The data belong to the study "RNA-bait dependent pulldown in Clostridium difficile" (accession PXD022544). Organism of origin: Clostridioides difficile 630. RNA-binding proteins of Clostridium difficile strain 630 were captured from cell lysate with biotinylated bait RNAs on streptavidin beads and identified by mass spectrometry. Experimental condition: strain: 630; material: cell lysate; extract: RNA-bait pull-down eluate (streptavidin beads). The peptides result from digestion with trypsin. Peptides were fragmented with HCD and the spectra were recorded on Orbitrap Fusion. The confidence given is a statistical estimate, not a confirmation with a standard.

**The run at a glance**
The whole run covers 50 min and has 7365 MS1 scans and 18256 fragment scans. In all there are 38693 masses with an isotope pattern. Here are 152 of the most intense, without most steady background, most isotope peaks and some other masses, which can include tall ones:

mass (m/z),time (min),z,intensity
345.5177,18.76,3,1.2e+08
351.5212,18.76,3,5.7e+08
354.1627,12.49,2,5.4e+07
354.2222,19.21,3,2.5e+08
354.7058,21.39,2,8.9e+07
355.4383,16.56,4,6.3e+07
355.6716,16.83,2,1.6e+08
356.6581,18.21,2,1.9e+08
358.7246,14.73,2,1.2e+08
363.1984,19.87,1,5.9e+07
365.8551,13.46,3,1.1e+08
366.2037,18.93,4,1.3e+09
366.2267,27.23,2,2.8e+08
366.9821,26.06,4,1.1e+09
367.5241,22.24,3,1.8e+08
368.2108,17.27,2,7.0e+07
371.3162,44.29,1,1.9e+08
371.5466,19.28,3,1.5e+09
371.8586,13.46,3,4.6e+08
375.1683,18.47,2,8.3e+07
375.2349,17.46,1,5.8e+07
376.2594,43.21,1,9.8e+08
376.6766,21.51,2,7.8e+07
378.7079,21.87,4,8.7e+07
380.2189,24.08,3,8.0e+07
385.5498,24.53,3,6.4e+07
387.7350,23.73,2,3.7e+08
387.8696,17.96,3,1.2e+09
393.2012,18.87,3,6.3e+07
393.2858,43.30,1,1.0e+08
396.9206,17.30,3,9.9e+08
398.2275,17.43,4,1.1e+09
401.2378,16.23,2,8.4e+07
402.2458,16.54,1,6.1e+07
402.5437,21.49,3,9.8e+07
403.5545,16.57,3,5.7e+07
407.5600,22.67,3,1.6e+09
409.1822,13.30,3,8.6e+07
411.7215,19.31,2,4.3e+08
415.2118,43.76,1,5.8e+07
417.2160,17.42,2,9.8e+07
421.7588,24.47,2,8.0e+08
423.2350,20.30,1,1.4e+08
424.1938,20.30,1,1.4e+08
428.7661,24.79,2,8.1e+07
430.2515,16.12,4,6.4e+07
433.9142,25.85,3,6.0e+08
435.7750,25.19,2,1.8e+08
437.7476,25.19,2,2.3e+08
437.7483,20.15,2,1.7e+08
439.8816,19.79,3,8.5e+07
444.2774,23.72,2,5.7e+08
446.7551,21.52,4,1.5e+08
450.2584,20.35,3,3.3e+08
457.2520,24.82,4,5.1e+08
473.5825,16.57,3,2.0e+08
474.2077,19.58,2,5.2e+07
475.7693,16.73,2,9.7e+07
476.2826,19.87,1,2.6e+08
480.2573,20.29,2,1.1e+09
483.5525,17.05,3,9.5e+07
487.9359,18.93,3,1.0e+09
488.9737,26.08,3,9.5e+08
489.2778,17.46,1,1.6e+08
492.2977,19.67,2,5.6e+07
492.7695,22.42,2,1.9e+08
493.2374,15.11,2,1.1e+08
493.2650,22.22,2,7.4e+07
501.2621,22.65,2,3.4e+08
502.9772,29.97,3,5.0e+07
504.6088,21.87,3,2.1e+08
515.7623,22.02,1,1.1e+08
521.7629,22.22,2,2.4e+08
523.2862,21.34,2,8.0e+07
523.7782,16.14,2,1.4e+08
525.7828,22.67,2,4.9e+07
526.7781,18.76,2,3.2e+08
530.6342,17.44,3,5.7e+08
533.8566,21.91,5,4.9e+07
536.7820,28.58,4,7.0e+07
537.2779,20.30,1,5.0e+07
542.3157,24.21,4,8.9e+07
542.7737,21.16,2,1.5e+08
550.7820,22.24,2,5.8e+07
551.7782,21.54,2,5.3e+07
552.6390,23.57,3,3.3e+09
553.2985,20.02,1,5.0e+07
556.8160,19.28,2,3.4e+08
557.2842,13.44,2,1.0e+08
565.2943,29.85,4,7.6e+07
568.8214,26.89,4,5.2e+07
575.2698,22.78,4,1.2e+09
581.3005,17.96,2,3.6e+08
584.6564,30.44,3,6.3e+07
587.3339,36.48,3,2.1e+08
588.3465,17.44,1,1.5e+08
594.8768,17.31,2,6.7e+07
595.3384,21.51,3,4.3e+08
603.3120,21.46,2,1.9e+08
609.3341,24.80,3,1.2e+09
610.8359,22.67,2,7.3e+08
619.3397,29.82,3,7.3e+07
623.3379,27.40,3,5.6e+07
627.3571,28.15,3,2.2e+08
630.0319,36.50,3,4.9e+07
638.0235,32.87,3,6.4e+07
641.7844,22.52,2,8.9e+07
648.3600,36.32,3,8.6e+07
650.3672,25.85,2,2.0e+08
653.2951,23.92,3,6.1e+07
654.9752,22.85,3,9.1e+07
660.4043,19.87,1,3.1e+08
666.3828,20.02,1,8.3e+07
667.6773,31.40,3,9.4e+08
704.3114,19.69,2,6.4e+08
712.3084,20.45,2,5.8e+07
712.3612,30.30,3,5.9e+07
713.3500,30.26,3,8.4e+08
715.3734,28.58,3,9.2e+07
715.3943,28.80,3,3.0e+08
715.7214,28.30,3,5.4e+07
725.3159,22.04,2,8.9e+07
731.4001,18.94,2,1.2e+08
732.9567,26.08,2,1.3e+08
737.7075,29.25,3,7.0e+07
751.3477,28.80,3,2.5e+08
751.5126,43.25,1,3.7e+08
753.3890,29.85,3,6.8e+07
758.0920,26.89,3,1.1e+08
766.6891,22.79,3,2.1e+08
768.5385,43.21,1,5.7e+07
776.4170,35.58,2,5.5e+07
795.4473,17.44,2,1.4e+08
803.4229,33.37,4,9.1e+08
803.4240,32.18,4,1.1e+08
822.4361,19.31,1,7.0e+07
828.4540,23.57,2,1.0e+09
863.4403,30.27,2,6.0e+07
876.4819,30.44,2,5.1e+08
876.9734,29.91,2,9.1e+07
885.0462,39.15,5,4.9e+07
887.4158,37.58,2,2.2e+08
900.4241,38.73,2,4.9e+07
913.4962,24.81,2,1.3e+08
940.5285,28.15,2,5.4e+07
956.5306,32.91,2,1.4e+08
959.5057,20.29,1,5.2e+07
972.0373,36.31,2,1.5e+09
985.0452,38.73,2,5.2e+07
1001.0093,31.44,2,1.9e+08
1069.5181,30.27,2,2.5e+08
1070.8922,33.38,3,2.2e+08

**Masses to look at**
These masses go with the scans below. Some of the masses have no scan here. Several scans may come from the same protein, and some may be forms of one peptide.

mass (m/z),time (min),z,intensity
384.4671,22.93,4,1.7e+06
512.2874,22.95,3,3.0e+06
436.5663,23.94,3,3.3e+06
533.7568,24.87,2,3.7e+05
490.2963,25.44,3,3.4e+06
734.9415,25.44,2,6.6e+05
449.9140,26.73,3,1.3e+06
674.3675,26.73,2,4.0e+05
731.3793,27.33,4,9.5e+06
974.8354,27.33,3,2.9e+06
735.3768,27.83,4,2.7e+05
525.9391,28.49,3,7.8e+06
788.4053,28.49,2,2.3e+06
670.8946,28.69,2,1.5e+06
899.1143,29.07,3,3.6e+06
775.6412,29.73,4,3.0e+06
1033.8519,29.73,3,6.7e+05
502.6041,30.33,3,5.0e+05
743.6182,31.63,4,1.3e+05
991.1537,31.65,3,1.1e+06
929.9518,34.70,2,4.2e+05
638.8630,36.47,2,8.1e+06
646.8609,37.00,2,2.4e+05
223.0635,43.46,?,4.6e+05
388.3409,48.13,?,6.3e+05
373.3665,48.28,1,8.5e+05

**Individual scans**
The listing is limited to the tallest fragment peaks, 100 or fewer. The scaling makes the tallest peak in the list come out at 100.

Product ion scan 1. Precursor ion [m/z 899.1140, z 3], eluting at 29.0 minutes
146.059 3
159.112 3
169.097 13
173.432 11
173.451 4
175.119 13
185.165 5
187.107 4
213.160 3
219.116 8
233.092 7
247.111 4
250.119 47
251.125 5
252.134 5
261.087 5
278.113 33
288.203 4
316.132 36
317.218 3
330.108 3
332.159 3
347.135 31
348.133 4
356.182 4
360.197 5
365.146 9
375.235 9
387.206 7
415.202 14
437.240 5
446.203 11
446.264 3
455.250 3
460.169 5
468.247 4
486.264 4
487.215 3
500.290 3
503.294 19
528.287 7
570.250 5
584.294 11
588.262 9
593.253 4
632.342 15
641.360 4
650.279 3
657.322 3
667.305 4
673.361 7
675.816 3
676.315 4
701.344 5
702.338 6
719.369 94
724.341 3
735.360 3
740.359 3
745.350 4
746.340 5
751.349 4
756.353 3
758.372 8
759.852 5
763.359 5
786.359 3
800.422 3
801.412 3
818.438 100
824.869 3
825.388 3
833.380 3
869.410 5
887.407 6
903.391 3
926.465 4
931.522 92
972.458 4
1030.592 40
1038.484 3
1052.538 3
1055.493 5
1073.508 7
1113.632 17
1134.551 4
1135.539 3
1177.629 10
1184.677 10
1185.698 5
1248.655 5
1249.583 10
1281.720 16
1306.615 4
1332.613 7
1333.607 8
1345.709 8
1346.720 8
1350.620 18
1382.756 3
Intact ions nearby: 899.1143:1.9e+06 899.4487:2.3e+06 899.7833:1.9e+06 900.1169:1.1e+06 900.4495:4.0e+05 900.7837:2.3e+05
Peptide candidates:
1) NYSVEGLKNEDTPAM[Oxidation]VLVSEQSIR, probability 0.99
Ions assigned: internal-SV-CO at 159.112, internal-PA at 169.097, y1 at 175.119, internal-VL-CO at 185.165, internal-SV at 187.107, internal-VL at 213.160, internal-M[Oxidation]V-CO at 219.116, internal-M[Oxidation]V at 247.111, a2 at 250.119, b2-NH3 at 261.087, b2 at 278.113, y2 at 288.203, internal-PAM[Oxidation] at 316.132, b3-H2O at 347.135, internal-M[Oxidation]VL at 360.197, b3 at 365.146, y3 at 375.235, internal-PAM[Oxidation]V at 415.202, b4-H2O at 446.203, internal-NEDT at 460.169, y4-NH3 at 486.264, internal-KNED at 487.215, y4 at 503.294, internal-PAM[Oxidation]VL at 528.287, b5 at 593.253, y5 at 632.342, y12-CH4SO^2+ at 641.360, b6 at 650.279, b12-NH3^2+ at 667.305, y12^2+ at 673.361, b12^2+ at 675.816, b12^2+ M+1 at 676.315, y6-NH3 at 702.338, y6 at 719.369, b13^2+ at 724.341, b7-H2O at 745.350, b7-NH3 at 746.340, b14-NH3^2+ at 751.349, b14^2+ at 759.852, b7 at 763.359, y7-H2O at 800.422, y7-NH3 at 801.412, y7 at 818.438, b15-NH3^2+ at 824.869, b15^2+ at 833.380, y8 at 931.522, y9 at 1030.592, y10-CH4SO at 1113.632, b10 at 1134.551, y10 at 1177.629, y11 at 1248.655, b11 at 1249.583, y12-CH4SO at 1281.720, b12-H2O at 1332.613, b12-H2O M+1 at 1333.607, y12 at 1345.709, y12 M+1 at 1346.720, b12 at 1350.620, y13-CH4SO at 1382.756

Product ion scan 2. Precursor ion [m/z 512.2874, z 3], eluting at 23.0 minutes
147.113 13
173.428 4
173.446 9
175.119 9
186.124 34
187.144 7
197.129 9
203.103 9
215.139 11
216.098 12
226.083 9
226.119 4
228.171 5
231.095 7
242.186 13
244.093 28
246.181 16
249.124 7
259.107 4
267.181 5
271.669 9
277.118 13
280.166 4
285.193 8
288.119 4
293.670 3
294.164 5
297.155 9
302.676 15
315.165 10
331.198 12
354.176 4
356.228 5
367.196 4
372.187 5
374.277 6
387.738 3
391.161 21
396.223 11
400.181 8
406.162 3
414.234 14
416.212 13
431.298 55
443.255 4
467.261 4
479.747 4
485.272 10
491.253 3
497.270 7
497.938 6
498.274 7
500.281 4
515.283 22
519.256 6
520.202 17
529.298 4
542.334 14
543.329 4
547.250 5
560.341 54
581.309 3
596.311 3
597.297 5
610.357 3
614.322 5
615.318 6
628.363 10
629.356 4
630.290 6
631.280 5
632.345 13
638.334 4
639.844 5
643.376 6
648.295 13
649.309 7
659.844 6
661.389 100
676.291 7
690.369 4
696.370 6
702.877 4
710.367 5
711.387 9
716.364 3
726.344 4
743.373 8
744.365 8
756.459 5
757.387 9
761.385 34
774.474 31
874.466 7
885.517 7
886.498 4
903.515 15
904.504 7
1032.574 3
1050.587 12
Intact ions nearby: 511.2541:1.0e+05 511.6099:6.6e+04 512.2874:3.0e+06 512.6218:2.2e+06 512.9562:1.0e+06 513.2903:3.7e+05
Peptide candidates:
1) LKNEFELTEGKVK, probability 0.99
Ions assigned: y1 at 147.113, internal-GK at 186.124, internal-LT-CO at 187.144, internal-LT-H2O at 197.129, internal-LT at 215.139, internal-NE-CO at 216.098, internal-NE-H2O at 226.083, y2-H2O at 228.171, b2 at 242.186, internal-NE at 244.093, y2 at 246.181, internal-EF-CO at 249.124, internal-EF-H2O at 259.107, y5-H2O^2+ at 271.669, internal-EF at 277.118, internal-GKV at 285.193, internal-TEG at 288.119, internal-EGK-H2O at 297.155, internal-EGK at 315.165, y6^2+ at 331.198, b3 at 356.228, b6-H2O^2+ at 372.187, y3 at 374.277, y7^2+ at 387.738, internal-NEF at 391.161, internal-EFE at 406.162, internal-EGKV at 414.234, internal-TEGK at 416.212, y4 at 431.298, y8-H2O^2+ at 443.255, b4-H2O at 467.261, b8-NH3^2+ at 479.747, b4 at 485.272, internal-FELT at 491.253, internal-KNEF at 519.256, internal-NEFE at 520.202, y5-H2O at 542.334, y5 at 560.341, y10-H2O^2+ at 581.309, b5-NH3 at 615.318, b5 at 632.345, y11-H2O^2+ at 638.334, y6-H2O at 643.376, y6 at 661.389, y12-NH3^2+ at 702.877, y12^2+ at 711.387, b6-H2O at 743.373, y7-H2O at 756.459, b6 at 761.385, y7 at 774.474, b7 at 874.466, y8-NH3 at 886.498, y8 at 903.515, y9-H2O at 1032.574, y9 at 1050.587

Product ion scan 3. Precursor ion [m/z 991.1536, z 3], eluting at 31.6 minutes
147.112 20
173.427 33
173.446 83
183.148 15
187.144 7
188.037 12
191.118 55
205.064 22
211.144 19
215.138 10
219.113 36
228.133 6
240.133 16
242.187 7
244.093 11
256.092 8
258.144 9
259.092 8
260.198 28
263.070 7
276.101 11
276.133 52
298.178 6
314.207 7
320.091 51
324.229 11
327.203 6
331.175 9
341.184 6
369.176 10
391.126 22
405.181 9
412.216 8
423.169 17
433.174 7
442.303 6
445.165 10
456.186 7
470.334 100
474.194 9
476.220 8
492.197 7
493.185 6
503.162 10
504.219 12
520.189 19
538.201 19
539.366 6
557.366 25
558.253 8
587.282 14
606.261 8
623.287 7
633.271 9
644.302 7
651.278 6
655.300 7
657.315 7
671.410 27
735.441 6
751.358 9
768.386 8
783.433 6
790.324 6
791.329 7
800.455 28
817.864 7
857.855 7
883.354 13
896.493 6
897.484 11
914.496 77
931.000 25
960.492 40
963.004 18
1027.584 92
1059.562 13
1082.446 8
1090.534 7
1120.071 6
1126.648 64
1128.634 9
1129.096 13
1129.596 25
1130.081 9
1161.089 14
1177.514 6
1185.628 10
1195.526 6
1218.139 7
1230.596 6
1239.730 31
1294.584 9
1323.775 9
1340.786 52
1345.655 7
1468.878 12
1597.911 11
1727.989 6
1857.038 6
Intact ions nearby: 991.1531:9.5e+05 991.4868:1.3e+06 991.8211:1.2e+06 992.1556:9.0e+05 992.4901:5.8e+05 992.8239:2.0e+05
Peptide candidates:
1) FAGM[Oxidation]DLGM[Oxidation]NFEEEKTLVINENSPIIK, probability 0.99
Ions assigned: y1 at 147.112, internal-PI-CO at 183.148, y3^2+ at 187.144, a2 at 191.118, internal-GM[Oxidation] at 205.064, internal-PI at 211.144, internal-TL at 215.138, b2 at 219.113, internal-IN at 228.133, internal-EK-H2O at 240.133, y2-H2O at 242.187, internal-NE at 244.093, internal-EK at 258.144, internal-EE at 259.092, y2 at 260.198, internal-M[Oxidation]D at 263.070, internal-AGM[Oxidation] at 276.101, b3 at 276.133, internal-SPI at 298.178, internal-TLV at 314.207, internal-GM[Oxidation]D at 320.091, internal-PII at 324.229, y6-H2O^2+ at 327.203, internal-AGM[Oxidation]D at 391.126, b4 at 423.169, internal-GM[Oxidation]DL at 433.174, internal-KTLV at 442.303, internal-NENS at 445.165, y4 at 470.334, b5-H2O at 520.189, b5 at 538.201, y5 at 557.366, b6-CH4SO at 587.282, a6 at 623.287, b6-H2O at 633.271, b7-CH4SO at 644.302, b6 at 651.278, y6 at 671.410, y7-NH3 at 783.433, y7 at 800.455, b15-H2O^2+ at 857.855, y8-H2O at 896.493, y8 at 914.496, y9 at 1027.584, y10 at 1126.648, y20-CH4SO^2+ at 1129.096, y20-CH4SO^2+ M+1 at 1129.596, y20^2+ at 1161.089, y11 at 1239.730, y12 at 1340.786, y13 at 1468.878, y14 at 1597.911

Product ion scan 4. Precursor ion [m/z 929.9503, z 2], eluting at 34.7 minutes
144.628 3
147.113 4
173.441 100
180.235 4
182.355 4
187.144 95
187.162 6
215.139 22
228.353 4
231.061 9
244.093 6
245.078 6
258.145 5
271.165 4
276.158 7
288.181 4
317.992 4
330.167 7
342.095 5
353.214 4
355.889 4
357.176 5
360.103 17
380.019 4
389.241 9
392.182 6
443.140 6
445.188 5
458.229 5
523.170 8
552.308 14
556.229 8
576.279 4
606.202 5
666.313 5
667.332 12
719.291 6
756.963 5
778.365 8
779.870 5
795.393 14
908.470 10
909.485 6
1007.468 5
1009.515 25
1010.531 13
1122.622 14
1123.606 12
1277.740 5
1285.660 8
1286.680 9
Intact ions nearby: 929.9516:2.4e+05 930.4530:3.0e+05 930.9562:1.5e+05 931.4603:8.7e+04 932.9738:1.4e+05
Peptide candidates:
1) TIDDEYITLQDYLEK, probability 0.50
2) TIDDEYITIQDYLEK, probability 0.50
Mass alone cannot separate the I and L versions.
Ions assigned (first sequence): y1 at 147.113, a2 at 187.144, b2 at 215.139, internal-DD at 231.061, internal-QD at 244.093, internal-DE at 245.078, y2-H2O at 258.145, y2 at 276.158, b3 at 330.167, internal-DDE-H2O at 342.095, internal-LQD at 357.176, internal-DDE at 360.103, y3 at 389.241, internal-DYL at 392.182, b4 at 445.188, internal-TLQD at 458.229, internal-DDEY at 523.170, y4 at 552.308, b5-H2O at 556.229, y5 at 667.332, b6-H2O at 719.291, y6-NH3 at 778.365, y6 at 795.393, y7 at 908.470, y8 at 1009.515, y9 at 1122.622, y10 at 1285.660

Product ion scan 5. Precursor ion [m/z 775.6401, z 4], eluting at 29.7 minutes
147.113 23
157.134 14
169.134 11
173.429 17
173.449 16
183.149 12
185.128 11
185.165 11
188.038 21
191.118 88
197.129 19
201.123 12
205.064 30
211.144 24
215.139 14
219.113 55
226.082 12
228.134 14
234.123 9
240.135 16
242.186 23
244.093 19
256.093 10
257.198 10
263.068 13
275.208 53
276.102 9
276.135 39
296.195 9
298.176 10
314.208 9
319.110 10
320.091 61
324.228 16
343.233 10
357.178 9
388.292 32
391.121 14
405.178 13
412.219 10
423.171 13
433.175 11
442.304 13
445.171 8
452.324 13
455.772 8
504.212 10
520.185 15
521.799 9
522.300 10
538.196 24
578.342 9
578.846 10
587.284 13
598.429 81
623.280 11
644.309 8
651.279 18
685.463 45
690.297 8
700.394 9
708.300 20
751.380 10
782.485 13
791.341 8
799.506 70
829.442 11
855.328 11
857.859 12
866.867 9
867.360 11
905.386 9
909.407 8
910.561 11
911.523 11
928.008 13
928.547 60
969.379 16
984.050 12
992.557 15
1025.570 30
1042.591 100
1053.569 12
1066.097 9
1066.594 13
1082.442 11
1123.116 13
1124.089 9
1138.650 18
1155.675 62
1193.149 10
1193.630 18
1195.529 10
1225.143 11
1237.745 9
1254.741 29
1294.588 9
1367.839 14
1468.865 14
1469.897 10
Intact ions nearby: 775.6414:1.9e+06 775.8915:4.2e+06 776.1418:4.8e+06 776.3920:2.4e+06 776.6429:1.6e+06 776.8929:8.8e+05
Relative to scan 3, this peptide measures about 128.09 Da heavier. Shared peaks include that scan's b2, b3, b4, b5, b6 and y1. Moved by the same mass: scan 3's y2 to 388.292 (y3 here), y4 to 598.429 (y5 here), y5 to 685.463 (y6 here), y6 to 799.506 (y7 here), y7 to 928.547 (y8 here).
Peptide candidates:
1) FAGM[Oxidation]DLGM[Oxidation]NFEEEKTLVINENSPIIKK, probability 0.99
Ions assigned: y1 at 147.113, internal-PI-CO at 183.149, a2 at 191.118, internal-TL-H2O at 197.129, internal-GM[Oxidation] at 205.064, internal-PI at 211.144, internal-TL at 215.139, b2 at 219.113, internal-NE-H2O at 226.082, internal-IN at 228.134, internal-IK at 242.186, internal-NE at 244.093, y2-H2O at 257.198, internal-M[Oxidation]D at 263.068, y2 at 275.208, internal-AGM[Oxidation] at 276.102, b3 at 276.135, internal-TLV-H2O at 296.195, internal-SPI at 298.176, internal-TLV at 314.208, internal-GM[Oxidation]N at 319.110, internal-GM[Oxidation]D at 320.091, internal-PII at 324.228, y6^2+ at 343.233, internal-INE at 357.178, y3 at 388.292, internal-NSPI at 412.219, b4 at 423.171, internal-GM[Oxidation]DL at 433.175, internal-KTLV at 442.304, internal-NENS at 445.171, internal-PIIK at 452.324, y8-H2O^2+ at 455.772, b5-H2O at 520.185, y9^2+ at 521.799, y9^2+ M+1 at 522.300, b5 at 538.196, y10^2+ at 578.342, y10^2+ M+1 at 578.846, b6-CH4SO at 587.284, y5 at 598.429, b7-CH4SO at 644.309, b6 at 651.279, y6 at 685.463, b7-H2O at 690.297, b7 at 708.300, y7-NH3 at 782.485, b8-CH4SO at 791.341, y7 at 799.506, b8 at 855.328, b15-H2O^2+ at 857.859, b15^2+ at 866.867, b9-CH4SO at 905.386, y8-NH3 at 911.523, y8 at 928.547, b9 at 969.379, y17-NH3^2+ at 984.050, y17^2+ at 992.557, y9-NH3 at 1025.570, y9 at 1042.591, y18^2+ at 1066.097, y18^2+ M+1 at 1066.594, y19^2+ at 1123.116, y10-NH3 at 1138.650, y10 at 1155.675, y21^2+ at 1225.143, y11 at 1254.741, y12 at 1367.839, y13 at 1468.865

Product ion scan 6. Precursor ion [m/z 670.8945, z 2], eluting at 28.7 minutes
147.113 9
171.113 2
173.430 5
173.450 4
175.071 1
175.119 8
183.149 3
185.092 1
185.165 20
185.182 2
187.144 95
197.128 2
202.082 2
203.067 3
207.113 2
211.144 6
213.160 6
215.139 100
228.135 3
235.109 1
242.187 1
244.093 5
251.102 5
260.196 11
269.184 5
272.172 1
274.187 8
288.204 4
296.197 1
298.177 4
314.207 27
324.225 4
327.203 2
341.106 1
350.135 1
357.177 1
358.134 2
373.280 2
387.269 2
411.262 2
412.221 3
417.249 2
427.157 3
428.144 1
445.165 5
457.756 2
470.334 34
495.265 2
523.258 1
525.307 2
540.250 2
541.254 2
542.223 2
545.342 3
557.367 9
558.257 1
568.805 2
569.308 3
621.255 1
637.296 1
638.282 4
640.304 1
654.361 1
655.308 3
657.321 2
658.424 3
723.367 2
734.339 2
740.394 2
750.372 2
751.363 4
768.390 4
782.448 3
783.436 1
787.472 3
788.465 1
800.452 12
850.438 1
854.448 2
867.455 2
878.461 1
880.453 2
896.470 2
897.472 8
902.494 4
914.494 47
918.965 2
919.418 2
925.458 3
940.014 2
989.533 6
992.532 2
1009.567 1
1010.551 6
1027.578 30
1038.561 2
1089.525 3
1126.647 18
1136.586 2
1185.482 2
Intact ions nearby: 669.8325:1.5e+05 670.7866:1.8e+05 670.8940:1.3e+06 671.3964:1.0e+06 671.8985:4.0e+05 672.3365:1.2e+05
Compared with scan 3, the neutral mass is about 1630.66 Da lighter. Recurring here: scan 3's y1, y2, y4, y5, y7, y8, y9 and y10.
Peptide candidates:
1) TLVINENSPIIK, probability 0.99
Ions assigned: y1 at 147.113, internal-PI-CO at 183.149, internal-SP at 185.092, internal-LV-CO at 185.165, a2 at 187.144, b2-H2O at 197.128, internal-NS at 202.082, internal-PI at 211.144, internal-LV at 213.160, b2 at 215.139, internal-IN at 228.135, y2-H2O at 242.187, internal-NE at 244.093, y2 at 260.196, b3-H2O at 296.197, internal-SPI at 298.177, b3 at 314.207, internal-PII at 324.225, y6-H2O^2+ at 327.203, internal-INE at 357.177, internal-NEN at 358.134, y3 at 373.280, internal-SPII at 411.262, internal-NSPI at 412.221, internal-NENS at 445.165, y4 at 470.334, y5 at 557.367, y7-H2O at 782.448, y7 at 800.452, y8-NH3 at 897.472, y8 at 914.494, y9-H2O at 1009.567, y9-NH3 at 1010.551, y9 at 1027.578, y10 at 1126.647

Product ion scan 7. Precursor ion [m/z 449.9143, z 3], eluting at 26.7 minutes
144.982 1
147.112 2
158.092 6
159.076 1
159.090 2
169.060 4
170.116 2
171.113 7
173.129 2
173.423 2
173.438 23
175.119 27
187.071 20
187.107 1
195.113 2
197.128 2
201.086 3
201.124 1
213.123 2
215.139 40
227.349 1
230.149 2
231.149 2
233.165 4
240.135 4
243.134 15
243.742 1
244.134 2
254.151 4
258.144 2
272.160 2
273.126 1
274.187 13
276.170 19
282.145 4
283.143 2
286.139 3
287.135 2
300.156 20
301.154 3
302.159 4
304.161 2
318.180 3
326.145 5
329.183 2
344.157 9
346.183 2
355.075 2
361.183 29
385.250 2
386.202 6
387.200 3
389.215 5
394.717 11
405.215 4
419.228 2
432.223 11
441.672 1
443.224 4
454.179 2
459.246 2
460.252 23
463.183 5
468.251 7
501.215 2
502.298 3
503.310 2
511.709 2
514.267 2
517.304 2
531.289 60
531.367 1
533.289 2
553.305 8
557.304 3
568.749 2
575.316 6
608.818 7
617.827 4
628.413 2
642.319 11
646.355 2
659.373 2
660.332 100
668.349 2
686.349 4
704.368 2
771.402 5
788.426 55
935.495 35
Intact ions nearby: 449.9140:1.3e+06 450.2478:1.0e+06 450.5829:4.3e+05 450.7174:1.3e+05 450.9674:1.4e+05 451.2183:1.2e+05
Peptide candidates:
1) IEGLFKEAVGER, probability 0.99
Ions assigned: y1-NH3 at 158.092, internal-EG-CO at 159.076, internal-EG-H2O at 169.060, internal-GL at 171.113, y1 at 175.119, internal-EG at 187.071, internal-EA at 201.086, a2 at 215.139, internal-KE-CO at 230.149, internal-KE-H2O at 240.135, b2 at 243.134, internal-KE at 258.144, a3 at 272.160, internal-FK at 276.170, b3-H2O at 282.145, internal-VGE at 286.139, y2-NH3 at 287.135, b3 at 300.156, y2 at 304.161, internal-GLF at 318.180, internal-KEA at 329.183, y3-NH3 at 344.157, y3 at 361.183, y7-NH3^2+ at 386.202, internal-FKE-H2O at 387.200, y7^2+ at 394.717, internal-FKE at 405.215, y4-NH3 at 443.224, y8-H2O^2+ at 459.246, y4 at 460.252, y8^2+ at 468.251, y5-NH3 at 514.267, y5 at 531.289, y10^2+ at 553.305, y11-H2O^2+ at 608.818, y11^2+ at 617.827, y6-H2O at 642.319, y6 at 660.332, y7-NH3 at 771.402, y7 at 788.426, y8 at 935.495

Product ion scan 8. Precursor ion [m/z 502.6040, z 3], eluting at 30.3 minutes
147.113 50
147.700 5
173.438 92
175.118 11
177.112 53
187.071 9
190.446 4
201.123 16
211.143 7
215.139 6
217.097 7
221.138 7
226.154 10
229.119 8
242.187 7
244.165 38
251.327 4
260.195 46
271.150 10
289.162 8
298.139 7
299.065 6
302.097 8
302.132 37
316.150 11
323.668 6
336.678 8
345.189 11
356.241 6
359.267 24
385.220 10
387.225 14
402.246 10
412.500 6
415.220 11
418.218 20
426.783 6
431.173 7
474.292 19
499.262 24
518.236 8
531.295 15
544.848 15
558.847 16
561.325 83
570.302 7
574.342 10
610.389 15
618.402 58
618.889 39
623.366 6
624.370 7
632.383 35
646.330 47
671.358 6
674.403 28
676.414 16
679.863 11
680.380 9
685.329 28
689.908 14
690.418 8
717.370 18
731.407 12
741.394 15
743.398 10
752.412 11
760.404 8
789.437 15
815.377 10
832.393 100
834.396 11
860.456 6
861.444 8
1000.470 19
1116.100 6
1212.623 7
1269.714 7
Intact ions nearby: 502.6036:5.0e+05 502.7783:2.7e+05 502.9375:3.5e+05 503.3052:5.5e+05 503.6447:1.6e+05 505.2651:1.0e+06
Peptide candidates:
1) FNRIDADLSDVLK, probability 0.99
Ions assigned: y1 at 147.113, y2-H2O at 242.187, y2 at 260.195, internal-DLS-H2O at 298.139, internal-DAD at 302.097, internal-SDV at 302.132, internal-DLS at 316.150, b5^2+ at 323.668, y3 at 359.267, internal-RID at 385.220, internal-LSDV at 415.220, b3 at 418.218, y4 at 474.292, internal-NRID at 499.262, b4 at 531.295, y5 at 561.325, b5 at 646.330, y12-NH3^2+ at 671.358, y6 at 674.403, y12^2+ at 679.863, b6 at 717.370, y7 at 789.437, b7-NH3 at 815.377, b7 at 832.393, y8 at 860.456

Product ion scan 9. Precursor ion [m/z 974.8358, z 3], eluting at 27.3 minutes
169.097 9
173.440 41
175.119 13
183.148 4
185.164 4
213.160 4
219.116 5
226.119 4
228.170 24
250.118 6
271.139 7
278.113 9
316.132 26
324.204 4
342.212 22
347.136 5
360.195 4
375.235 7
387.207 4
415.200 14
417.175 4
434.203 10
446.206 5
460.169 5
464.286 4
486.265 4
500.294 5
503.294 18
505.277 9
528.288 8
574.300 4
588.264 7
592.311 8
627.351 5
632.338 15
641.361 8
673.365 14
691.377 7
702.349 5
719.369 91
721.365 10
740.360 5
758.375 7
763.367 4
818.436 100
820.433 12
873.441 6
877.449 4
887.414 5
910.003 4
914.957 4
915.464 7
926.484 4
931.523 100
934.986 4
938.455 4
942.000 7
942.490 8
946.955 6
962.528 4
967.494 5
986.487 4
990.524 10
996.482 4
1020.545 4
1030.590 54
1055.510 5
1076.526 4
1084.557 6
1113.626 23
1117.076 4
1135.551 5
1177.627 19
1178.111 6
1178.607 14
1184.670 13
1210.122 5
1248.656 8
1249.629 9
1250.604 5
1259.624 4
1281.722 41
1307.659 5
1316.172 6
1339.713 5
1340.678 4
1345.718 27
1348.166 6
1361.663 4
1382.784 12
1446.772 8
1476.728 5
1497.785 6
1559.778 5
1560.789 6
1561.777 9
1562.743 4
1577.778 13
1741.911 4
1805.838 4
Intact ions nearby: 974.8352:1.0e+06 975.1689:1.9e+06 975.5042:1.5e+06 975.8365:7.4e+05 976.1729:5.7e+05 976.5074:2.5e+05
Against scan 1, the neutral mass is about 227.17 Da heavier. The peaks in common include that scan's y6, y7, y8, y9, y10, y11, y12 and y12^2+. Moved by the same mass: that scan's b2 to 505.277 (b4 here), b3 to 592.311 (b5 here), b5 to 820.433 (b7 here), b6 to 877.449 (b8 here), b7 to 990.524 (b9 here).
Peptide candidates:
1) VKNYSVEGLKNEDTPAM[Oxidation]VLVSEQSIR, probability 0.99
Ions assigned: internal-PA at 169.097, y1 at 175.119, internal-VL-CO at 185.164, internal-VL at 213.160, b2 at 228.170, internal-NY-CO at 250.118, internal-NY at 278.113, internal-PAM[Oxidation] at 316.132, b3-H2O at 324.204, b3 at 342.212, internal-M[Oxidation]VL at 360.195, y3 at 375.235, internal-PAM[Oxidation]V at 415.200, internal-NEDT at 460.169, y4-NH3 at 486.265, y4 at 503.294, b4 at 505.277, internal-PAM[Oxidation]VL at 528.288, b5-H2O at 574.300, b5 at 592.311, internal-PAM[Oxidation]VLV at 627.351, y5 at 632.338, y12-CH4SO^2+ at 641.361, y12^2+ at 673.365, b6 at 691.377, y6-NH3 at 702.349, y6 at 719.369, y7 at 818.436, b7 at 820.433, b16^2+ at 873.441, b8 at 877.449, y8 at 931.523, b17-NH3^2+ at 938.455, b17^2+ at 946.955, a9 at 962.528, b9 at 990.524, b18^2+ at 996.482, y9 at 1030.590, y10-CH4SO at 1113.626, y10 at 1177.627, y11-CH4SO at 1184.670, y11 at 1248.656, y12-CH4SO at 1281.722, y24-CH4SO^2+ at 1316.172, y12 at 1345.718, y24^2+ at 1348.166, y13 at 1446.772, b13 at 1476.728, y14-CH4SO at 1497.785, b14-H2O at 1559.778, b14-H2O M+1 at 1560.789, y14 at 1561.777, b14 at 1577.778

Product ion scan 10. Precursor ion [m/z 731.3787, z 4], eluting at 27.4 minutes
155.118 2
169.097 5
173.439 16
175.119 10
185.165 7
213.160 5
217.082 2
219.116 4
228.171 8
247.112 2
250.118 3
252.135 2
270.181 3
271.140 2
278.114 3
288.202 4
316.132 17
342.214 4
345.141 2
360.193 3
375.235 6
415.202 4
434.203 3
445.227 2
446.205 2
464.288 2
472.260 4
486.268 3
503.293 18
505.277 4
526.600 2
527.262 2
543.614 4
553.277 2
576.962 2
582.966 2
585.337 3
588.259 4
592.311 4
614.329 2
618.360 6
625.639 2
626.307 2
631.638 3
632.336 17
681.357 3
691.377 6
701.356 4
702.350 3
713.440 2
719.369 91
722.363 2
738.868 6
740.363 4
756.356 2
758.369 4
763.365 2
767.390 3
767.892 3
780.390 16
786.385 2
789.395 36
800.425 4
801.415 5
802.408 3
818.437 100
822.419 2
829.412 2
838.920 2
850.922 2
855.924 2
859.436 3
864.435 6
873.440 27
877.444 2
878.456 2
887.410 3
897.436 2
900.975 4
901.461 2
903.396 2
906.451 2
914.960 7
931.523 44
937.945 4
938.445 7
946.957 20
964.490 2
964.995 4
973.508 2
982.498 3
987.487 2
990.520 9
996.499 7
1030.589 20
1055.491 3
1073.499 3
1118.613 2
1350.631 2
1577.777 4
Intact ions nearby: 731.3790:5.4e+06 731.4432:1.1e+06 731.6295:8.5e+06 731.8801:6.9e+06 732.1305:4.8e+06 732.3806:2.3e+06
Same neutral mass as scan 9, at another charge and at about the same time. The peaks in common include that scan's y1, y3, y4, y5, y6, y7, y8 and y9.
Peptide candidates:
1) VKNYSVEGLKNEDTPAM[Oxidation]VLVSEQSIR, probability 0.99
Ions assigned: internal-PA at 169.097, y1 at 175.119, internal-VL-CO at 185.165, internal-VL at 213.160, internal-DT at 217.082, internal-M[Oxidation]V-CO at 219.116, b2 at 228.171, internal-M[Oxidation]V at 247.112, internal-NY-CO at 250.118, internal-NY at 278.114, y2 at 288.202, internal-PAM[Oxidation] at 316.132, b3 at 342.214, internal-SEQ at 345.141, internal-M[Oxidation]VL at 360.193, y3 at 375.235, internal-PAM[Oxidation]V at 415.202, y4-NH3 at 486.268, y4 at 503.293, b4 at 505.277, b14^3+ at 526.600, b5 at 592.311, y5-H2O at 614.329, b17^3+ at 631.638, y5 at 632.336, b12^2+ at 681.357, b6 at 691.377, y6-H2O at 701.356, y6 at 719.369, b13^2+ at 738.868, b14-H2O^2+ at 780.390, b14^2+ at 789.395, y7-H2O at 800.425, y7-NH3 at 801.415, b7-H2O at 802.408, y7 at 818.437, b15-NH3^2+ at 829.412, b8-H2O at 859.436, b16-H2O^2+ at 864.435, b16^2+ at 873.440, b8 at 877.444, y8 at 931.523, b17-H2O^2+ at 937.945, b17-NH3^2+ at 938.445, b17^2+ at 946.957, b9-NH3 at 973.508, b18-H2O^2+ at 987.487, b9 at 990.520, b18^2+ at 996.499, y9 at 1030.589, b10 at 1118.613, b14 at 1577.777

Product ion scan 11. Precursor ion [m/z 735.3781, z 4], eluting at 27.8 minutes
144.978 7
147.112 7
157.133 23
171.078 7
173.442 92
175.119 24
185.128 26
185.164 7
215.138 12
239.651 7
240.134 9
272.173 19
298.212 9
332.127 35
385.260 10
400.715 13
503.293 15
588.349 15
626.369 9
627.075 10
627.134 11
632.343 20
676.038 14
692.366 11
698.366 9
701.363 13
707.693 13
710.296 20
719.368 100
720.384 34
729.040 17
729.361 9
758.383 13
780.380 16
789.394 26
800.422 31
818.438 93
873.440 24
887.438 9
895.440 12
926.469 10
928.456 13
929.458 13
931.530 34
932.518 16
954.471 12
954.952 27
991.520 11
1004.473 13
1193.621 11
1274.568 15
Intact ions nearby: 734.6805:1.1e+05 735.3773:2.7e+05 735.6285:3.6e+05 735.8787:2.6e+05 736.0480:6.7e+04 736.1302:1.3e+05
Peptide candidates:
1) VKNYSVEGLKNEDTPAM[Dioxidation]VLVSEQSIR, probability 0.40
2) anything else, probability 0.60
Ions assigned: y1 at 175.119, internal-PAM[Dioxidation] at 332.127, y7-H2O^2+ at 400.715, y4 at 503.293, y5 at 632.343, y6-H2O at 701.363, b19^3+ at 707.693, y6 at 719.368, b14-H2O^2+ at 780.380, b14^2+ at 789.394, y7-H2O at 800.422, y7 at 818.438, b16^2+ at 873.440, y8 at 931.530, b17^2+ at 954.952, y10 at 1193.621

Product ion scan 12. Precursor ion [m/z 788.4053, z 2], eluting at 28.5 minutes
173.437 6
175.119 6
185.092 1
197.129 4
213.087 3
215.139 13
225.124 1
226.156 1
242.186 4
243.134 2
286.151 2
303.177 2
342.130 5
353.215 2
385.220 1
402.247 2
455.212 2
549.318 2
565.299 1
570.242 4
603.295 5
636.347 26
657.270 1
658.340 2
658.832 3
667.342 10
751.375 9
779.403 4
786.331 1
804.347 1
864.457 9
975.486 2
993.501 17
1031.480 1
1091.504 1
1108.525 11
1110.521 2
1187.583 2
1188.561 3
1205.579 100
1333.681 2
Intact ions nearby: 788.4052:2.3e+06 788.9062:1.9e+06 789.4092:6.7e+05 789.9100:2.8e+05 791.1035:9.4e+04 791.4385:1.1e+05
Peptide candidates:
1) ELKPDELDSFVQR, probability 0.99
Ions assigned: y1 at 175.119, internal-PD-CO at 185.092, internal-PD at 213.087, a2 at 215.139, b2-H2O at 225.124, internal-KP at 226.156, internal-LK at 242.186, b2 at 243.134, y2-NH3 at 286.151, y2 at 303.177, internal-PDE at 342.130, b3-H2O at 353.215, y3-NH3 at 385.220, y3 at 402.247, internal-PDEL at 455.212, y4 at 549.318, b5-H2O at 565.299, internal-PDELD at 570.242, y10^2+ at 603.295, y5 at 636.347, internal-PDELDS at 657.270, y11-H2O^2+ at 658.340, y11-NH3^2+ at 658.832, y11^2+ at 667.342, y6 at 751.375, precursor-H2O^2+ at 779.403, y7 at 864.457, y8-H2O at 975.486, y8 at 993.501, y9-NH3 at 1091.504, y9 at 1108.525, y10-NH3 at 1188.561, y10 at 1205.579, y11 at 1333.681

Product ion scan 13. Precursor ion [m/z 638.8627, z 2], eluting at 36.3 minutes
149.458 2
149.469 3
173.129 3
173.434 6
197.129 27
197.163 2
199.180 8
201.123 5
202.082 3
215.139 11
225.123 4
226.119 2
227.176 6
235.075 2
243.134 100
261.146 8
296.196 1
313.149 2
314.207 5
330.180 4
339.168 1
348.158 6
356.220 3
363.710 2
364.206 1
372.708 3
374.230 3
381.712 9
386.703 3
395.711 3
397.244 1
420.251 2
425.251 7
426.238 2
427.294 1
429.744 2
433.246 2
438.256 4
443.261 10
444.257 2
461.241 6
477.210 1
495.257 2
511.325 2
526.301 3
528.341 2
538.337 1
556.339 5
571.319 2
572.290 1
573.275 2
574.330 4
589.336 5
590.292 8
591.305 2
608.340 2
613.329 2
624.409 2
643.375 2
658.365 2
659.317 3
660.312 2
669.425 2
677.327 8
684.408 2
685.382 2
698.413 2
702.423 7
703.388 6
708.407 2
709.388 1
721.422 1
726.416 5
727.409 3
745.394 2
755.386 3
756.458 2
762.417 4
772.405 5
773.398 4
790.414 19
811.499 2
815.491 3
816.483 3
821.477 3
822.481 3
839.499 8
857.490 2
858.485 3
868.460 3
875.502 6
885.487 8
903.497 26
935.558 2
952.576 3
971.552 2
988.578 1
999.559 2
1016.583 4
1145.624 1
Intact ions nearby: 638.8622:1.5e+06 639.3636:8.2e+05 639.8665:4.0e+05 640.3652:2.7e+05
Peptide candidates:
1) SNKLM[Oxidation]SLLIEL, probability 0.99
Ions assigned: internal-SL-CO at 173.129, internal-LL-CO at 199.180, internal-SL at 201.123, b2 at 202.082, internal-LL at 227.176, internal-M[Oxidation]S at 235.075, y2-H2O at 243.134, y2 at 261.146, internal-SLL-H2O at 296.196, b3-NH3 at 313.149, internal-SLL at 314.207, b3 at 330.180, b6^2+ at 339.168, internal-LM[Oxidation]S at 348.158, y3-H2O at 356.220, y3 at 374.230, b7-H2O^2+ at 386.703, b7^2+ at 395.711, b4-H2O at 425.251, b4-NH3 at 426.238, internal-SLLI at 427.294, b4 at 443.261, internal-LM[Oxidation]SL at 461.241, b5-CH4SO at 526.301, b5-H2O at 572.290, b5-NH3 at 573.275, b5 at 590.292, b6-CH4SO at 613.329, b6-H2O at 659.317, y6-H2O at 669.425, b6 at 677.327, b7-CH4SO at 726.416, a7 at 762.417, b7-H2O at 772.405, b7 at 790.414, b8-CH4SO at 839.499, a8 at 875.502, b8-H2O at 885.487, b8 at 903.497, b9-NH3 at 999.559, b9 at 1016.583, b10 at 1145.624

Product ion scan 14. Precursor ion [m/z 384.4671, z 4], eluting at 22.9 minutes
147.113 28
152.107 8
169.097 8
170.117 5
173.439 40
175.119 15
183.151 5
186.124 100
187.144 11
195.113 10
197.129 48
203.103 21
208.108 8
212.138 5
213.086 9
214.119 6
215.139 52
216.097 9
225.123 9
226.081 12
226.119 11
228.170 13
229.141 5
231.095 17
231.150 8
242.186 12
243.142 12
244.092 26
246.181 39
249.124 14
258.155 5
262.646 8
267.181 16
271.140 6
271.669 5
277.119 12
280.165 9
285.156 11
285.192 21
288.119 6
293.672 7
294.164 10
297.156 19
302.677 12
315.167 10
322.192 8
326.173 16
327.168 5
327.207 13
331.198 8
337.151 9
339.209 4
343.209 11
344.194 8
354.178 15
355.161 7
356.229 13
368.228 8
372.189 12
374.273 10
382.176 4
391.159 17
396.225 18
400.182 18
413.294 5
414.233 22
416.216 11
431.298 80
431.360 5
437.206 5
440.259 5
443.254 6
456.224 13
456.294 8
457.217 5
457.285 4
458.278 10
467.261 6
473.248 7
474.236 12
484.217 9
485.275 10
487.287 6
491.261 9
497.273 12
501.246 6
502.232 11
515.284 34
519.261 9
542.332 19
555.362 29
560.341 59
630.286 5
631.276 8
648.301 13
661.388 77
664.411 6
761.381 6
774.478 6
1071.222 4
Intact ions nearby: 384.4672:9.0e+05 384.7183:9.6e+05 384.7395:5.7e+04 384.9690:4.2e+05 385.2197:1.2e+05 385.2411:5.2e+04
Same neutral mass as scan 2, at another charge and at about the same time. Shared peaks include that scan's y1, y2, y3, y4, y5, y6, y6^2+ and y7.
Peptide candidates:
1) LKNEFELTEGKVK, probability 0.99
Ions assigned: y1 at 147.113, y2-H2O at 228.170, b2 at 242.186, b4^2+ at 243.142, y2 at 246.181, y5-H2O^2+ at 271.669, internal-GKV at 285.192, internal-TEG at 288.119, internal-EGK-H2O at 297.156, internal-EGK at 315.167, y6-H2O^2+ at 322.192, y6^2+ at 331.198, b3 at 356.229, b6-H2O^2+ at 372.189, y3 at 374.273, internal-NEF at 391.159, internal-EGKV at 414.233, internal-TEGK at 416.216, y4 at 431.298, y8-H2O^2+ at 443.254, b4-H2O at 467.261, b4 at 485.275, y5-H2O at 542.332, y5 at 560.341, y6 at 661.388, b6 at 761.381, y7 at 774.478

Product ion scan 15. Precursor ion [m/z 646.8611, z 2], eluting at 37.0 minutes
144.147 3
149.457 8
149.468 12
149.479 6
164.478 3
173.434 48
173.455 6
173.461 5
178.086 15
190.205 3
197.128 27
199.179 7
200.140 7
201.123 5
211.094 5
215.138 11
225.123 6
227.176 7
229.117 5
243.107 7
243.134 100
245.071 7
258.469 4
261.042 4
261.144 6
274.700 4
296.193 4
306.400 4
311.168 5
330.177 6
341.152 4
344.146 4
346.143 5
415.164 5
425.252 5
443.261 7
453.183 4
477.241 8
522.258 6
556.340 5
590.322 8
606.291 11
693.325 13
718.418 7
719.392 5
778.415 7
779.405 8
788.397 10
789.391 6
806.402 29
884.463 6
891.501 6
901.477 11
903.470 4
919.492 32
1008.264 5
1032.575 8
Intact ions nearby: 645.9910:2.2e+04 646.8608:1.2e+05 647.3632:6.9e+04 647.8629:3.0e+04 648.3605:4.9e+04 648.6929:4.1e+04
Compared with scan 13, this peptide measures about 16.00 Da heavier. Recurring here: scan 13's b3, b4 and y2. Moved by the same mass: scan 13's b5 to 606.291, b6 to 693.325, b7 to 806.402, b8 to 919.492, b9 to 1032.575.
Peptide candidates:
1) SNKLM[Dioxidation]SLLIEL, probability 0.90
Ions assigned: internal-LL-CO at 199.179, internal-SL at 201.123, internal-LL at 227.176, y2-H2O at 243.134, y2 at 261.144, b3 at 330.177, b4-H2O at 425.252, b4 at 443.261, b5 at 606.291, b6 at 693.325, a7 at 778.415, b7-H2O at 788.397, b7 at 806.402, a8 at 891.501, b8-H2O at 901.477, b8 at 919.492, b9 at 1032.575

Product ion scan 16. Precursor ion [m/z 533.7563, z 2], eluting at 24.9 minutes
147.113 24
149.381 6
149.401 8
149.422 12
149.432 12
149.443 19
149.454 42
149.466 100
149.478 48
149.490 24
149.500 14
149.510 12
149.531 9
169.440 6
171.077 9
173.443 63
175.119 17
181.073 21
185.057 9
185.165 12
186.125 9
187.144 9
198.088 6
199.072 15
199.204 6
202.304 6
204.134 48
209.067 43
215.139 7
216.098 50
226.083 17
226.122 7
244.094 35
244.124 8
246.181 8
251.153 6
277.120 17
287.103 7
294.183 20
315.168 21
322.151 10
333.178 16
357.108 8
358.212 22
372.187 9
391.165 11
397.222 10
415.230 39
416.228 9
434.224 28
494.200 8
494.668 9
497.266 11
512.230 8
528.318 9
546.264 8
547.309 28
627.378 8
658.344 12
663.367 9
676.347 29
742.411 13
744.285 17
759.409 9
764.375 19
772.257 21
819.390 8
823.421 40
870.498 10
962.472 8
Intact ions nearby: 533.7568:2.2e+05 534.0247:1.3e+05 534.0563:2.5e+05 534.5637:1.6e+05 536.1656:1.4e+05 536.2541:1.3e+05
Peptide candidates:
1) NEFELTEGK, probability 0.99
Ions assigned: y1 at 147.113, y2-H2O at 186.125, y2 at 204.134, a2 at 216.098, b2-H2O at 226.083, b2 at 244.094, y3-H2O at 315.168, y3 at 333.178, b3 at 391.165, y4 at 434.224, y5 at 547.309, y6-H2O at 658.344, y6 at 676.347, y7 at 823.421

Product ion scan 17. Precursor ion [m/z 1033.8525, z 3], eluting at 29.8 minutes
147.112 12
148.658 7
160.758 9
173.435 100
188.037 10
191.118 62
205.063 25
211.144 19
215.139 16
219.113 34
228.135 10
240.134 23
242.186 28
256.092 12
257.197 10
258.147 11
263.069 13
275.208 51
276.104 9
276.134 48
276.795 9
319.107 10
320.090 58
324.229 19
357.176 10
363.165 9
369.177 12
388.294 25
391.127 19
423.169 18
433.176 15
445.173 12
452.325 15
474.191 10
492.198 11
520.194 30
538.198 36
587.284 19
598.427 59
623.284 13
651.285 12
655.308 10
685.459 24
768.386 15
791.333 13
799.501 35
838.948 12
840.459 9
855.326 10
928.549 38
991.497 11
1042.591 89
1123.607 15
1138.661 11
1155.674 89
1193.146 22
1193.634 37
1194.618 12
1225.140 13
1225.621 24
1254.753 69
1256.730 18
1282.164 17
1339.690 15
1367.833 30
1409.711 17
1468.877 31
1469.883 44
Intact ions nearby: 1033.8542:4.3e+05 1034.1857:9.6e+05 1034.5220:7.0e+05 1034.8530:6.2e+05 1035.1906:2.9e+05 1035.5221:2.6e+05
The same neutral mass as scan 5, at another charge and at about the same time. The peaks in common include that scan's y7, y8, y9, y10, y11, y12, y13 and y21^2+.
Peptide candidates:
1) FAGM[Oxidation]DLGM[Oxidation]NFEEEKTLVINENSPIIKK, probability 0.99
Ions assigned: y1 at 147.112, a2 at 191.118, internal-GM[Oxidation] at 205.063, internal-PI at 211.144, internal-TL at 215.139, b2 at 219.113, internal-IN at 228.135, internal-EK-H2O at 240.134, internal-IK at 242.186, y2-H2O at 257.197, internal-EK at 258.147, internal-M[Oxidation]D at 263.069, y2 at 275.208, internal-AGM[Oxidation] at 276.104, b3 at 276.134, internal-GM[Oxidation]N at 319.107, internal-GM[Oxidation]D at 320.090, internal-PII at 324.229, internal-INE at 357.176, y3 at 388.294, internal-AGM[Oxidation]D at 391.127, b4 at 423.169, internal-GM[Oxidation]DL at 433.176, internal-PIIK at 452.325, b5-H2O at 520.194, b5 at 538.198, b6-CH4SO at 587.284, y5 at 598.427, a6 at 623.284, b6 at 651.285, y6 at 685.459, y7 at 799.501, b8 at 855.326, y8 at 928.549, y9 at 1042.591, y10-NH3 at 1138.661, y10 at 1155.674, y21^2+ at 1225.140, y11 at 1254.753, y12 at 1367.833, y13 at 1468.877, y13 M+1 at 1469.883

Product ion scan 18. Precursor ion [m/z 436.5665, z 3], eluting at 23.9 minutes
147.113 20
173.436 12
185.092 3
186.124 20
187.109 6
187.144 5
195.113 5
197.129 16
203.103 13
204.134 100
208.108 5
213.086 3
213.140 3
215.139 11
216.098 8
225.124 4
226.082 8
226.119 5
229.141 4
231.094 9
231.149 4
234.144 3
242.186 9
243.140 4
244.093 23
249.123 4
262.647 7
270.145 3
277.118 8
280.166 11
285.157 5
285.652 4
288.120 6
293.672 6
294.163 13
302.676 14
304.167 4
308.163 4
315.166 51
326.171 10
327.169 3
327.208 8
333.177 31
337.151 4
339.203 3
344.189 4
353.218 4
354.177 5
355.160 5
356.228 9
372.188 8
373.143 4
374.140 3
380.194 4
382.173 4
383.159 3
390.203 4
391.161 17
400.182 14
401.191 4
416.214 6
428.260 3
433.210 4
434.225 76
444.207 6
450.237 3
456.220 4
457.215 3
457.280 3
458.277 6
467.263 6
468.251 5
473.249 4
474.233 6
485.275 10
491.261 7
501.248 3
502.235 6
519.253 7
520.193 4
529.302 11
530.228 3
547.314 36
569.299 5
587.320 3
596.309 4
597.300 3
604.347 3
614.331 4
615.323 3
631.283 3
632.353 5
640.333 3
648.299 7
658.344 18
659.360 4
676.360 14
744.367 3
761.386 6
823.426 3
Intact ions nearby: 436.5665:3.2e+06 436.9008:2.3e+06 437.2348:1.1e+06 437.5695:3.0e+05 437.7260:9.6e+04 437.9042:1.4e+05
Against scan 14, this peptide measures about 227.16 Da lighter. Shared peaks include scan 14's b2, b3, b4, b4^2+, b6 and y1. Moved by the same mass: that scan's y4 to 204.134 (y2 here), y5 to 333.177 (y3 here), y6 to 434.225 (y4 here), y7 to 547.314 (y5 here).
Peptide candidates:
1) LKNEFELTEGK, probability 0.99
Ions assigned: y1 at 147.113, y2-H2O at 186.124, y2-NH3 at 187.109, internal-LT-CO at 187.144, internal-LT-H2O at 197.129, y2 at 204.134, internal-LT at 215.139, internal-NE-CO at 216.098, internal-NE-H2O at 226.082, b2 at 242.186, b4^2+ at 243.140, internal-NE at 244.093, internal-EF-CO at 249.123, internal-EF at 277.118, internal-TEG at 288.120, b5-NH3^2+ at 308.163, y3-H2O at 315.166, y3 at 333.177, b3-NH3 at 339.203, b3 at 356.228, b6-H2O^2+ at 372.188, internal-FEL at 390.203, internal-NEF at 391.161, y4-H2O at 416.214, y4 at 434.225, a4 at 457.280, b4-H2O at 467.263, b4-NH3 at 468.251, b4 at 485.275, internal-KNEF at 519.253, y5-H2O at 529.302, y5 at 547.314, b5-H2O at 614.331, b5-NH3 at 615.323, y6-H2O at 658.344, y6 at 676.360, b6-NH3 at 744.367, b6 at 761.386, y7 at 823.426

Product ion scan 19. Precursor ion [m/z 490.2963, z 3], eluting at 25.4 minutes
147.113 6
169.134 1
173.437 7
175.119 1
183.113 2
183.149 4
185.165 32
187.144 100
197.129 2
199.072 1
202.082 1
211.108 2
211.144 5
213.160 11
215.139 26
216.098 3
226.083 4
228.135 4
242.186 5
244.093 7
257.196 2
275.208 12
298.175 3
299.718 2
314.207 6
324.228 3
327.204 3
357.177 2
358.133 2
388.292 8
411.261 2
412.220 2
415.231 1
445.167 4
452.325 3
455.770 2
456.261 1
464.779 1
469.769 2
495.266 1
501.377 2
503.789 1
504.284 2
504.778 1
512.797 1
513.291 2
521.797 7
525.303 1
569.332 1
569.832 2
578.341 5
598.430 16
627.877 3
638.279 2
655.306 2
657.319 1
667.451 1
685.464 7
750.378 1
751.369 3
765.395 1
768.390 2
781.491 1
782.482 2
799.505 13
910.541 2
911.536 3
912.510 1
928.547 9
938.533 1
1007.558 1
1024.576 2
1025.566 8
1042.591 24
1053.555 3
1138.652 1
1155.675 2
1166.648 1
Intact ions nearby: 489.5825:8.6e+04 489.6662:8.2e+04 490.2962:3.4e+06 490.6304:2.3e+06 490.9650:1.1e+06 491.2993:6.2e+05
Against scan 6, this peptide measures about 128.09 Da heavier. The peaks in common include that scan's b2, b3 and y1. Shifted by that mass: scan 6's y2 to 388.292 (y3 here), y3 to 501.377 (y4 here), y4 to 598.430 (y5 here), y5 to 685.464 (y6 here), y7 to 928.547 (y8 here).
Peptide candidates:
1) TLVINENSPIIKK, probability 0.99
Ions assigned: y1 at 147.113, internal-PI-CO at 183.149, internal-LV-CO at 185.165, a2 at 187.144, b2-H2O at 197.129, internal-NS at 202.082, internal-PI at 211.144, internal-LV at 213.160, b2 at 215.139, internal-NE-CO at 216.098, internal-NE-H2O at 226.083, internal-IN at 228.135, internal-IK at 242.186, internal-NE at 244.093, y2-H2O at 257.196, y2 at 275.208, internal-SPI at 298.175, y5^2+ at 299.718, b3 at 314.207, internal-PII at 324.228, internal-VIN at 327.204, internal-INE at 357.177, y3 at 388.292, internal-SPII at 411.261, internal-NSPI at 412.220, internal-NENS at 445.167, internal-PIIK at 452.325, y8-H2O^2+ at 455.770, y8-NH3^2+ at 456.261, y8^2+ at 464.779, y4 at 501.377, y9-H2O^2+ at 512.797, y9-NH3^2+ at 513.291, y9^2+ at 521.797, y10-H2O^2+ at 569.332, y10-NH3^2+ at 569.832, y10^2+ at 578.341, y5 at 598.430, y11^2+ at 627.877, y6-H2O at 667.451, y6 at 685.464, y7-H2O at 781.491, y7-NH3 at 782.482, y7 at 799.505, y8-H2O at 910.541, y8 at 928.547, y9-H2O at 1024.576, y9-NH3 at 1025.566, y9 at 1042.591, y10-NH3 at 1138.652, y10 at 1155.675

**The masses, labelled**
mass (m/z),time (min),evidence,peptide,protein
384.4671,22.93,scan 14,LKNEFELTEGKVK,htpG
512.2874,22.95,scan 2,LKNEFELTEGKVK,htpG
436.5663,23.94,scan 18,LKNEFELTEGK,htpG
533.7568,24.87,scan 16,NEFELTEGK,htpG
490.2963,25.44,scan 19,TLVINENSPIIKK,htpG
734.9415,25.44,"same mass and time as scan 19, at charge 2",TLVINENSPIIKK,htpG
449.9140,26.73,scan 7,IEGLFKEAVGER,htpG
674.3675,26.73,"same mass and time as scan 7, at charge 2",IEGLFKEAVGER,htpG
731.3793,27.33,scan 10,VKNYSVEGLKNEDTPAM[Oxidation]VLVSEQSIR,htpG
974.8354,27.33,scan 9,VKNYSVEGLKNEDTPAM[Oxidation]VLVSEQSIR,htpG
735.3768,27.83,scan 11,VKNYSVEGLKNEDTPAM[Dioxidation]VLVSEQSIR (only a guess),"htpG, if the peptide is right"
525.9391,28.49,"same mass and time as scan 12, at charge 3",ELKPDELDSFVQR,htpG
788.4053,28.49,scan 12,ELKPDELDSFVQR,htpG
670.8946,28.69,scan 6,TLVINENSPIIK,htpG
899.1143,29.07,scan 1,NYSVEGLKNEDTPAM[Oxidation]VLVSEQSIR,htpG
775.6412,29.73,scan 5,FAGM[Oxidation]DLGM[Oxidation]NFEEEKTLVINENSPIIKK,htpG
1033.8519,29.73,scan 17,FAGM[Oxidation]DLGM[Oxidation]NFEEEKTLVINENSPIIKK,htpG
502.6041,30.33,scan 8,FNRIDADLSDVLK,htpG
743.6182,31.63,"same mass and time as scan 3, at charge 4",FAGM[Oxidation]DLGM[Oxidation]NFEEEKTLVINENSPIIK,htpG
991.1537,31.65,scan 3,FAGM[Oxidation]DLGM[Oxidation]NFEEEKTLVINENSPIIK,htpG
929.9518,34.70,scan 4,TIDDEYITLQDYLEK (I or L uncertain),htpG
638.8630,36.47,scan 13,SNKLM[Oxidation]SLLIEL,htpG
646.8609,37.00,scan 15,SNKLM[Dioxidation]SLLIEL,htpG
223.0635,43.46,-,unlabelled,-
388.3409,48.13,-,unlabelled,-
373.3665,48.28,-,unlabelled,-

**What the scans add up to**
- Scans 1, 2, 3, 4, 5, 6, 7, 8, 9, 10, 12, 13, 14, 15, 16, 17, 18 and 19: 14 peptides of Heat shock protein 90 (Heat shock protein HtpG)(High temperature protein G) (htpG, Q18D10). These scans cover residues 302-314, 420-434, 490-502, 520-557, 565-591 and 622-645 of its 645 residues. Scan 11 may belong here too.